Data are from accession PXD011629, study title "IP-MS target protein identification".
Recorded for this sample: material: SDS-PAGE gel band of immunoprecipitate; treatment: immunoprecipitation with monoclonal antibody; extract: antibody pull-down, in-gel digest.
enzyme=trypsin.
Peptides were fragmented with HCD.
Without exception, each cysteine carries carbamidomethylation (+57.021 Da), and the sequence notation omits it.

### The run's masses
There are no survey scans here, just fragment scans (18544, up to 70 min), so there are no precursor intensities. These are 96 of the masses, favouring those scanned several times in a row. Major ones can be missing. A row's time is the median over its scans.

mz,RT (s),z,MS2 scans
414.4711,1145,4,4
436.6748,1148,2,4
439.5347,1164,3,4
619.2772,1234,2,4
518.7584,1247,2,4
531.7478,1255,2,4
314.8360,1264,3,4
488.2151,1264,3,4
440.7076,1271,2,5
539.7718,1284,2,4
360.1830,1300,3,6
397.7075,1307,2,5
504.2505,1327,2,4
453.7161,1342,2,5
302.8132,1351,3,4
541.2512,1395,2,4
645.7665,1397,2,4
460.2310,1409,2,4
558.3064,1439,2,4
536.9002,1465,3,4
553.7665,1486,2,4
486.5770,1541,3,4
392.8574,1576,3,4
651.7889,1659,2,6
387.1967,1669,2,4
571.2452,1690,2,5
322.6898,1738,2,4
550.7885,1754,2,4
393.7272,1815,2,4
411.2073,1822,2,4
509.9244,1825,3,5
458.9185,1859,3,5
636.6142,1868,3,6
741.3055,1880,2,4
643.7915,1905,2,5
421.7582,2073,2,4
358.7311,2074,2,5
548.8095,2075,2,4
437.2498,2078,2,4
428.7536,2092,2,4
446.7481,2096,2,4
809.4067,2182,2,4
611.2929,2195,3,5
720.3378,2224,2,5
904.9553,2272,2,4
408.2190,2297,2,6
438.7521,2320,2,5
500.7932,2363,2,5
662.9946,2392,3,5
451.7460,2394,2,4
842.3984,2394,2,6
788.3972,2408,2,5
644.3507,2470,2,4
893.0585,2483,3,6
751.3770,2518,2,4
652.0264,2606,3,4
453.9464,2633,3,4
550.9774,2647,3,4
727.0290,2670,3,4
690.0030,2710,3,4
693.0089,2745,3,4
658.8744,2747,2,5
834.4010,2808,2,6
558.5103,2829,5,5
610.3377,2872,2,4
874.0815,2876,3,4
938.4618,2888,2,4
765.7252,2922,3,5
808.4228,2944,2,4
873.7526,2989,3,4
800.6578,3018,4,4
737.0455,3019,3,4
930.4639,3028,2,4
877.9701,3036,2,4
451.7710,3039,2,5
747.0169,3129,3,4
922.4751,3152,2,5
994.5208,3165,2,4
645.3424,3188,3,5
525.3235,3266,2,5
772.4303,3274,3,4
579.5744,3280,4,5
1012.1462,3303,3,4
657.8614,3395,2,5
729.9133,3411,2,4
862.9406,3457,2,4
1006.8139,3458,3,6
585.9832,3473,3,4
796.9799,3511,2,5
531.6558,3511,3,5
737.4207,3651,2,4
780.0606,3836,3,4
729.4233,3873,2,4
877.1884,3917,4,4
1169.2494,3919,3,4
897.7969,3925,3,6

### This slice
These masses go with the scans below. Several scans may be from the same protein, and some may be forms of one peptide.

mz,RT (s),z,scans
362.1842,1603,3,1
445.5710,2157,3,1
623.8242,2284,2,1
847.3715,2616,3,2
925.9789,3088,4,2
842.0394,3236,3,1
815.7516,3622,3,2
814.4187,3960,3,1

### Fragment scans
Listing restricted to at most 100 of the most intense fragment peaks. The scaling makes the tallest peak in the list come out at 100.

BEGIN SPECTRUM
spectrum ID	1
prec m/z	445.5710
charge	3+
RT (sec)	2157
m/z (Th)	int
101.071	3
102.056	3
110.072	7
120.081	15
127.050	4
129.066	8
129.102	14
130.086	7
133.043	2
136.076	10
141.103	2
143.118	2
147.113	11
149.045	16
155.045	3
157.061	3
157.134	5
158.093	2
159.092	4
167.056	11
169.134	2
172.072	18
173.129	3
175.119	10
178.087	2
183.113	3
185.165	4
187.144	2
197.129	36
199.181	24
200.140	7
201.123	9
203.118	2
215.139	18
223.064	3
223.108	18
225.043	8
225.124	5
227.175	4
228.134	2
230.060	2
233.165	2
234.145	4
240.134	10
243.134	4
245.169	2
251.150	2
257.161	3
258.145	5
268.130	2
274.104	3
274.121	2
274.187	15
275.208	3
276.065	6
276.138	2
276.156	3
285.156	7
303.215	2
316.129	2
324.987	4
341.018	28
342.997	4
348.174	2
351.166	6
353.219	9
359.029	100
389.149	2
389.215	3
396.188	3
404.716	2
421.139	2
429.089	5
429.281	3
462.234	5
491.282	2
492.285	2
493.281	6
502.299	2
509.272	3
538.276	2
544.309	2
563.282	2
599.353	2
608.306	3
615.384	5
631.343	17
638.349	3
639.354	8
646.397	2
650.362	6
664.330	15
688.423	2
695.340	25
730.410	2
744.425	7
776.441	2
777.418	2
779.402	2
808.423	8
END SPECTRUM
Ion assignments:
147.113	y1 +K
275.208	y2 +K
493.281	y4 +AM[Oxidation]
608.306	y5 +D
695.340	y6 +S
348.174	y6++
808.423	y7 +I
404.716	y7++
243.134	b2 +EI
129.102	y1-H2O
130.086	y1-NH3
429.281	y4-CH4SO
544.309	y5-CH4SO
631.343	y6-CH4SO
744.425	y7-CH4SO
538.276	y10-NH3++
225.124	b2-H2O
396.188	b4-H2O
509.272	b5-H2O
102.056	a1
215.139	a2
Call: EIGNIISDAM[Oxidation]KK
Certainty: 90%
Next best: none in contention
From: 60 kDa heat shock protein, mitochondrial (HSPD1, P10809, Homo sapiens)

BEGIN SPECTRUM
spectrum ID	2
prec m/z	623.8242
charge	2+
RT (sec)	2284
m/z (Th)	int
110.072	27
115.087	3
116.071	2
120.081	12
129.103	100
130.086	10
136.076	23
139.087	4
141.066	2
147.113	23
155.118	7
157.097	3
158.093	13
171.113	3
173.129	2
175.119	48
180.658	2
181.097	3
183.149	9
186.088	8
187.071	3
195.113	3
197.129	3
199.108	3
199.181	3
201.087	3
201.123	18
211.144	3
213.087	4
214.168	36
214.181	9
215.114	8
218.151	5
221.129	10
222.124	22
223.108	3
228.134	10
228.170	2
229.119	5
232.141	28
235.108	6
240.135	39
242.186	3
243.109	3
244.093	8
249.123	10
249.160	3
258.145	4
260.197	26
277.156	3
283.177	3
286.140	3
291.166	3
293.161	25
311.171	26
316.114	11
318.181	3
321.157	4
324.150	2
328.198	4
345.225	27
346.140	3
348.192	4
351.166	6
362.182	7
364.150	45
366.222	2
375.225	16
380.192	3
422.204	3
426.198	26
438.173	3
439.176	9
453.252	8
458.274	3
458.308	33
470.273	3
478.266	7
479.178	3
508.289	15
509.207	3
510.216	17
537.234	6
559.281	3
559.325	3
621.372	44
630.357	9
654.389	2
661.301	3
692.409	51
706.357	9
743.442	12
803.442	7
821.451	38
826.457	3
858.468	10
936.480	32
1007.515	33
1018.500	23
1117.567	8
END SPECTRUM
Ion assignments:
175.119	y1 +R
232.141	y2 +G
345.225	y3 +I
458.308	y4 +L
621.372	y5 +Y
692.409	y6 +A
821.451	y7 +E
936.480	y8 +D
1007.515	y9 +A
240.135	b2 +[Gln->pyro-Glu]-QK
311.171	b3 +A
426.198	b4 +D
158.093	y1-NH3
215.114	y2-NH3
328.198	y3-NH3
803.442	y7-H2O
222.124	b2-H2O
223.108	b2-NH3
293.161	b3-H2O
537.234	b5-H2O
283.177	a3
171.113	int. IG
187.071	int. AD
201.087	int. EA
235.108	int. AY
249.160	int. YL-CO
277.156	int. YL
316.114	int. ADE
346.140	int. EAY-H2O
348.192	int. AYL
364.150	int. EAY
479.178	int. DEAY
136.076	imm(Y)
Call: [Gln->pyro-Glu]-QKADEAYLIGR
Certainty: 99%
Next best: none in contention
From: Pyruvate carboxylase, mitochondrial (PC, P11498, Homo sapiens)

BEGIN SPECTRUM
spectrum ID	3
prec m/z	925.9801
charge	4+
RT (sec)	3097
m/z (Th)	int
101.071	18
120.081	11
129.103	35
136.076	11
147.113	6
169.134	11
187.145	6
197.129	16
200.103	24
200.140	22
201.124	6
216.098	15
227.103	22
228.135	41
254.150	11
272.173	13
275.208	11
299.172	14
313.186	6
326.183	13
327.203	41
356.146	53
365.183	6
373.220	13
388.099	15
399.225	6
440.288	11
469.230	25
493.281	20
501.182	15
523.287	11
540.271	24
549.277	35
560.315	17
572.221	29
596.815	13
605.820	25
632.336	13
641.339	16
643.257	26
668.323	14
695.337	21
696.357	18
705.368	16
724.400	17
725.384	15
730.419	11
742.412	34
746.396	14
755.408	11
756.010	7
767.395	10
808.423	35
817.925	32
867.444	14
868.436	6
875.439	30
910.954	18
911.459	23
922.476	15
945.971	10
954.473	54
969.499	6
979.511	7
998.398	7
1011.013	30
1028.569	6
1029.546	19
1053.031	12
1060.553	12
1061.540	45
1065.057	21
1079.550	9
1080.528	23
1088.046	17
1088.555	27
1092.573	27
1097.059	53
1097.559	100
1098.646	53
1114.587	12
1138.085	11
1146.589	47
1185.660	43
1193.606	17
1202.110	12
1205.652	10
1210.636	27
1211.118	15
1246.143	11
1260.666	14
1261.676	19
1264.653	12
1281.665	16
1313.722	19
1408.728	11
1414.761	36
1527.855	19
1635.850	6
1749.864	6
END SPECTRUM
Against scan 1, the neutral mass is about 2366.20 Da heavier. Recurring here: that scan's y1, y2, y4, y6 and y7.
Ion assignments:
147.113	y1 +K
275.208	y2 +K
493.281	y4 +AM[Oxidation]
695.337	y6 +SD
808.423	y7 +I
1092.573	y10 +GNI
1205.652	y11 +I
817.925	y15++
1749.864	y16 +N[Deamidated]
875.439	y16++
910.954	y17++ +A
954.473	y18++ +S
1011.013	y19++ +I
1061.540	y20++ +T
1097.059	y21++ +A
1146.589	y22++ +V
1246.143	y24++ +AQ
216.098	b2 +QS
742.412	b7
1097.559	b10 +PEE
549.277	b10++
1210.636	b11 +I
605.820	b11++
1281.665	b12 +A
641.339	b12++
705.368	b13++ +Q
129.103	y1-H2O
1028.569	y10-CH4SO
922.476	y18-CH4SO++
1029.546	y20-CH4SO++
1053.031	y20-NH3++
1065.057	y21-CH4SO++
1088.046	y21-H2O++
1088.555	y21-NH3++
1114.587	y22-CH4SO++
1138.085	y22-NH3++
1202.110	y23-NH3++
326.183	b3-H2O
523.287	b5-NH3
724.400	b7-H2O
725.384	b7-NH3
1080.528	b10-NH3
540.271	b10-H2O++
1193.606	b11-NH3
596.815	b11-H2O++
1264.653	b12-NH3
632.336	b12-H2O++
696.357	b13-H2O++
746.396	b14-NH3++
101.071	a1
169.134	int. PV-CO
197.129	int. PV
200.103	int. AQ
200.140	int. QV-CO
201.124	int. VT
227.103	int. PE
228.135	int. QV
299.172	int. AQV
313.186	int. SKP
356.146	int. PEE
399.225	int. PVTT
469.230	int. PEEI
668.323	int. PEEIAQ
911.459	y17++ 13C
Call: QSKPVTTPEEIAQVATISAN[Deamidated]GDKEIGNIISDAM[Oxidation]KK
Certainty: 98%
Next best: none in contention
From: 60 kDa heat shock protein, mitochondrial (HSPD1, P10809, Homo sapiens)

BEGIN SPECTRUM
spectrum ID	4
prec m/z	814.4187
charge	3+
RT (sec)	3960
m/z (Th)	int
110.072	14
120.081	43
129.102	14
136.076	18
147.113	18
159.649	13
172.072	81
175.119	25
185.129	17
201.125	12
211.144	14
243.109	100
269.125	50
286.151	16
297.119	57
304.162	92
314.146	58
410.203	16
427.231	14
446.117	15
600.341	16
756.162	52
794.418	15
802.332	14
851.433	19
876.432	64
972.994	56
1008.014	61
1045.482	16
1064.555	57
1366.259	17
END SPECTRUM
Ion assignments:
175.119	y1 +R
304.162	y2 +E
876.432	y7
851.433	y15++
1008.014	y18++ +AEL
1064.555	y19++ +L
172.072	b2 +GN
243.109	b3 +A
314.146	b4 +A
427.231	b5 +L
286.151	y2-H2O
297.119	b4-NH3
410.203	b5-NH3
185.129	int. AL
120.081	imm(F)
Call: GNAALAELDQLLAVADFGPRDER
Certainty: 90%
Next best: none in contention
From: Putative ribosome-binding factor A, mitochondrial (RBFA, Q8N0V3, Homo sapiens)

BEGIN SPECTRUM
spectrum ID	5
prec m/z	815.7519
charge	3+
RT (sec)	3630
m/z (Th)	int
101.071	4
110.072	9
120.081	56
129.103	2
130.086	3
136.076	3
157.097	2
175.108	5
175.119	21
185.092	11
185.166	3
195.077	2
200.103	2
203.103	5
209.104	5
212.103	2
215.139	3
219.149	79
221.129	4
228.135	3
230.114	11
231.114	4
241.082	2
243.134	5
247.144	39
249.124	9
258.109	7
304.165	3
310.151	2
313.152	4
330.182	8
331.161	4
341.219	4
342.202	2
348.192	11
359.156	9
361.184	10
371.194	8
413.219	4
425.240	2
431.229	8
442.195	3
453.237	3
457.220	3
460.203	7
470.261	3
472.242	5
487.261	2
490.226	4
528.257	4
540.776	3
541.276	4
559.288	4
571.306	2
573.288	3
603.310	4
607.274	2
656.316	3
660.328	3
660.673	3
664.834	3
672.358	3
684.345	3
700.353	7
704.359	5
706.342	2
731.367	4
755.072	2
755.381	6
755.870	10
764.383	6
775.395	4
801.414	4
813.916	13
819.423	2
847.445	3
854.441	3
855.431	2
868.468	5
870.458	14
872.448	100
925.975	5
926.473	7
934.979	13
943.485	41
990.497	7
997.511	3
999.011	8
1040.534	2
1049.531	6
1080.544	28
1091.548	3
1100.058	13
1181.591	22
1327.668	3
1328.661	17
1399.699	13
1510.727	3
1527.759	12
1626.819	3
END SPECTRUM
Ion assignments:
175.119	y1 +R
361.184	y3 +AD
490.226	y4 +E
603.310	y5 +L
704.359	y6 +T
775.395	y7 +A
872.448	y8 +P
943.485	y9 +A
472.242	y9++
1080.544	y10 +H
540.776	y10++
1181.591	y11 +T
1328.661	y12 +F
664.834	y12++
1399.699	y13 +A
700.353	y13++
1527.759	y14 +Q
764.383	y14++
1626.819	y15 +V
813.916	y15++
870.458	y16++ +L
934.979	y17++ +E
999.011	y18++ +Q
1049.531	y19++ +T
1100.058	y20++ +T
247.144	b2 +VF
348.192	b3 +T
706.342	b6 +TQE
819.423	b7 +L
854.441	y8-H2O
656.316	y12-NH3++
1510.727	y14-NH3
755.381	y14-H2O++
755.870	y14-NH3++
925.975	y17-H2O++
990.497	y18-NH3++
1040.534	y19-H2O++
1091.548	y20-NH3++
330.182	b3-H2O
431.229	b4-H2O
559.288	b5-H2O
801.414	b7-H2O
219.149	a2
175.108	int. TT-CO
185.092	int. TT-H2O
200.103	int. QA
203.103	int. TT
209.104	int. HA
212.103	int. TQ-H2O
215.139	int. TL
221.129	int. FT-CO
228.135	int. VQ
230.114	int. TQ
231.114	int. FT-H2O
243.134	int. EL
249.124	int. FT
258.109	int. QE
310.151	int. THA
313.152	int. TTQ-H2O
331.161	int. TTQ
341.219	int. LVQ
342.202	int. ELV
359.156	int. TQE
371.194	int. QEL
457.220	int. AFTH
460.203	int. TTQE
470.261	int. QELV
101.071	imm(Q)
110.072	imm(H)
120.081	imm(F)
541.276	y10++ 13C
926.473	y17-H2O++ 13C
Call: VFTTQELVQAFTHAPATLEADR
Certainty: 99%
Next best: none in contention
From: Activator of 90 kDa heat shock protein ATPase homolog 1 (AHSA1, O95433, Homo sapiens)

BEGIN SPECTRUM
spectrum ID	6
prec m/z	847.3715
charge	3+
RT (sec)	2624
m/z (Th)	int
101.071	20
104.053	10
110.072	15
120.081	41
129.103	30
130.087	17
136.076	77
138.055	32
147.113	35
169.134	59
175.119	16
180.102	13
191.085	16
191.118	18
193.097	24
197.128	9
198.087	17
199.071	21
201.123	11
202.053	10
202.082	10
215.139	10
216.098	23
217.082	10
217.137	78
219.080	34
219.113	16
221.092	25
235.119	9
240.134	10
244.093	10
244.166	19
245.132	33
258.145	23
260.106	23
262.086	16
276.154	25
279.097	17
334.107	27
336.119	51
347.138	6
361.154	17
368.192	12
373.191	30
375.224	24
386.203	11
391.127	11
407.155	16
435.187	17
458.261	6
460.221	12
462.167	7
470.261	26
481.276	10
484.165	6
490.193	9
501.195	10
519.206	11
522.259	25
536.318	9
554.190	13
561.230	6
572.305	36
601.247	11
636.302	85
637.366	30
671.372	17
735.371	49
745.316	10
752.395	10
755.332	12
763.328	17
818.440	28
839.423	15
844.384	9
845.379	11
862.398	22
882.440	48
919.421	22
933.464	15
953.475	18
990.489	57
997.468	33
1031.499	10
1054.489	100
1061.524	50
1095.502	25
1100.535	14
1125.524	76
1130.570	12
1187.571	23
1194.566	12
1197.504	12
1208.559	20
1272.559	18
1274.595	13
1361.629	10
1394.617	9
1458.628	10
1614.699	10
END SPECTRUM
Ion assignments:
147.113	y1 +K
276.154	y2 +E
375.224	y3 +V
522.259	y4 +M[Oxidation]
636.302	y5 +N
735.371	y6 +V
368.192	y6++
882.440	y7 +F
997.468	y8 +D
1054.489	y9 +G
1125.524	y10 +A
1272.559	y11 +M[Oxidation]
1458.628	y13 +DA
245.132	b2 +IM
373.191	b3 +Q
460.221	b4 +S
763.328	b7 +SSE
862.398	b8 +V
919.421	b9 +G
1197.504	b11 +YD
129.103	y1-H2O
130.087	y1-NH3
258.145	y2-H2O
458.261	y4-CH4SO
572.305	y5-CH4SO
671.372	y6-CH4SO
818.440	y7-CH4SO
933.464	y8-CH4SO
990.489	y9-CH4SO
1061.524	y10-CH4SO
1208.559	y11-CH4SO
745.316	b7-H2O
844.384	b8-H2O
845.379	b8-NH3
217.137	a2
191.085	int. AM[Oxidation]-CO
193.097	int. GY-CO
198.087	int. QS-H2O
199.071	int. SE-H2O
216.098	int. QS
217.082	int. SE
219.080	int. AM[Oxidation]
221.092	int. GY
244.093	int. AGD
260.106	int. MQ
262.086	int. NM[Oxidation]
279.097	int. YD
334.107	int. DAM[Oxidation]
336.119	int. GYD
347.138	int. MQS
361.154	int. VNM[Oxidation]
391.127	int. M[Oxidation]AGD
407.155	int. GYDA
435.187	int. VGYD
101.071	imm(Q)
104.053	imm(M)
120.081	imm(F)
136.076	imm(Y)
Call: IMQSSSEVGYDAM[Oxidation]AGDFVNM[Oxidation]VEK
Certainty: 99%
Next best: none in contention
From: 60 kDa heat shock protein, mitochondrial (HSPD1, P10809, Homo sapiens)

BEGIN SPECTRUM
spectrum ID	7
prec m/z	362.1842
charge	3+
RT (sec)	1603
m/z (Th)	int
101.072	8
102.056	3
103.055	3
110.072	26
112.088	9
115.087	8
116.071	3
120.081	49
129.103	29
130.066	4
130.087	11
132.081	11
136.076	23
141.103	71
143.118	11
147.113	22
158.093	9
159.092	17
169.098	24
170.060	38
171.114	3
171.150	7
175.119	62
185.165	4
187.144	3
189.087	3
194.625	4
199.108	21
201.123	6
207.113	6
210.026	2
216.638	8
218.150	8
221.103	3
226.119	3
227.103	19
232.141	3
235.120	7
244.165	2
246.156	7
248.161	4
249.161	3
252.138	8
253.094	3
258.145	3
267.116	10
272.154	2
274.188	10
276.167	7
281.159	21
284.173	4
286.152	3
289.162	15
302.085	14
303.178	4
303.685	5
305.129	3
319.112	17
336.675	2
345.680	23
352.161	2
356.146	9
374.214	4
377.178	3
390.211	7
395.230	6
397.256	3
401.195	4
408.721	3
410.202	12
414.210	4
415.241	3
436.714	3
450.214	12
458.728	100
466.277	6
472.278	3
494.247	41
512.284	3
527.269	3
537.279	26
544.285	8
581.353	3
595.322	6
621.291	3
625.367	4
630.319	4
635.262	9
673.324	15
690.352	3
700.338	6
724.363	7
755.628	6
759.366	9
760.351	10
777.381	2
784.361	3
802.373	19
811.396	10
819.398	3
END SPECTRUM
Ion assignments:
175.119	y1 +R
276.167	y2 +T
216.638	y3++ +R
281.159	y4++ +E
690.352	y5 +E
345.680	y5++
819.398	y6 +E
410.202	y6++
458.728	y7++ +P
494.247	y8++ +A
169.098	b2 +PA
158.093	y1-NH3
415.241	y3-NH3
544.285	y4-NH3
272.154	y4-H2O++
673.324	y5-NH3
336.675	y5-H2O++
802.373	y6-NH3
401.195	y6-H2O++
450.214	y7-NH3++
377.178	b4-H2O
635.262	b6-H2O
141.103	a2
199.108	int. PE-CO
227.103	int. PE
286.152	int. ER
356.146	int. PEE
102.056	imm(E)
112.088	imm(R-NH3)
Call: PAPEEERTR
Certainty: 99%
Next best: none in contention
From: Activator of 90 kDa heat shock protein ATPase homolog 1 (AHSA1, O95433, Homo sapiens)

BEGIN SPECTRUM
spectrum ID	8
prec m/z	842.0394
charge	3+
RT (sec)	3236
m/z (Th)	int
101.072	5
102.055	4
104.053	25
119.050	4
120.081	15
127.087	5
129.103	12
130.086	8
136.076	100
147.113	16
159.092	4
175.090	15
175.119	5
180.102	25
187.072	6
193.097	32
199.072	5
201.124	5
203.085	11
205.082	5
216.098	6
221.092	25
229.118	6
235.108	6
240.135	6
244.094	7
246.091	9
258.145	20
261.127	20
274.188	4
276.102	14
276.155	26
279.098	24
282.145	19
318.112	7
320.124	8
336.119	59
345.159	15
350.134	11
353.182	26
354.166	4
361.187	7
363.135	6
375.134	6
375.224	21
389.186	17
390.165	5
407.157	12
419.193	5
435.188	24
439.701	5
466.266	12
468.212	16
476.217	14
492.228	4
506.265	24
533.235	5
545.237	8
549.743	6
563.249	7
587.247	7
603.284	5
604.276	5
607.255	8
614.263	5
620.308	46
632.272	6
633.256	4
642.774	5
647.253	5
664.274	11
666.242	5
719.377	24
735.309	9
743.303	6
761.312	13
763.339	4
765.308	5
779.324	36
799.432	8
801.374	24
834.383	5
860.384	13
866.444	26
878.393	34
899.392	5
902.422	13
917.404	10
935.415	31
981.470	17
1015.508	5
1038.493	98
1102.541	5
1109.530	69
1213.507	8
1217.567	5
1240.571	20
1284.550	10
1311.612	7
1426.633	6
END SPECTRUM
Relative to scan 6, the neutral mass is about 16.00 Da lighter. Shared peaks include that scan's y1, y2 and y3. Shifted by that mass: scan 6's y4 to 506.265, y5 to 620.308, y6 to 719.377, y7 to 866.444, y8 to 981.470.
Ion assignments:
147.113	y1 +K
276.155	y2 +E
375.224	y3 +V
506.265	y4 +M
620.308	y5 +N
719.377	y6 +V
866.444	y7 +F
981.470	y8 +D
1038.493	y9 +G
1109.530	y10 +A
1240.571	y11 +M
1311.612	y12 +A
1426.633	y13 +D
261.127	b2 +IM[Oxidation]
389.186	b3 +Q
476.217	b4 +S
563.249	b5 +S
779.324	b7 +SE
878.393	b8 +V
935.415	b9 +G
1213.507	b11 +YD
1284.550	b12 +A
129.103	y1-H2O
130.086	y1-NH3
258.145	y2-H2O
603.284	y5-NH3
545.237	b5-H2O
632.272	b6-H2O
633.256	b6-NH3
761.312	b7-H2O
860.384	b8-H2O
917.404	b9-H2O
361.187	a3
175.090	int. AM-CO
187.072	int. DA
193.097	int. GY-CO
201.124	int. EV-CO
203.085	int. AM
216.098	int. QS
221.092	int. GY
229.118	int. EV
244.094	int. AGD
246.091	int. NM
276.102	int. M[Oxidation]Q
279.098	int. YD
318.112	int. DAM
320.124	int. GDF
336.119	int. GYD
345.159	int. VNM
350.134	int. YDA
363.135	int. M[Oxidation]QS
375.134	int. MAGD
390.165	int. QSSS
407.157	int. GYDA
419.193	int. GDFV
435.188	int. VGYD
492.228	int. FVNM
101.072	imm(Q)
102.055	imm(E)
104.053	imm(M)
120.081	imm(F)
136.076	imm(Y)
Call: IM[Oxidation]QSSSEVGYDAMAGDFVNMVEK
Certainty: 99%
Next best: none in contention
From: 60 kDa heat shock protein, mitochondrial (HSPD1, P10809, Homo sapiens)

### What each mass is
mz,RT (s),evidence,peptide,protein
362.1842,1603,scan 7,PAPEEERTR,AHSA1
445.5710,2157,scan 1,EIGNIISDAM[Oxidation]KK,HSPD1
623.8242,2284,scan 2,[Gln->pyro-Glu]-QKADEAYLIGR,PC
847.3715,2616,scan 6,IMQSSSEVGYDAM[Oxidation]AGDFVNM[Oxidation]VEK,HSPD1
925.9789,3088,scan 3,QSKPVTTPEEIAQVATISAN[Deamidated]GDKEIGNIISDAM[Oxidation]KK,HSPD1
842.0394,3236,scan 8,IM[Oxidation]QSSSEVGYDAMAGDFVNMVEK,HSPD1
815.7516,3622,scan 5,VFTTQELVQAFTHAPATLEADR,AHSA1
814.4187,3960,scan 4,GNAALAELDQLLAVADFGPRDER,RBFA

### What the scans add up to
- Scans 1, 3, 6 and 8: 3 peptides of 60 kDa heat shock protein, mitochondrial (HSPD1, P10809, Homo sapiens). These scans cover residues 158-192 and 494-516 of its 573 residues.
- Scans 5 and 7: 2 peptides of Activator of 90 kDa heat shock protein ATPase homolog 1 (AHSA1, O95433, Homo sapiens). These scans cover residues 225-246 and 308-316 of its 338 residues.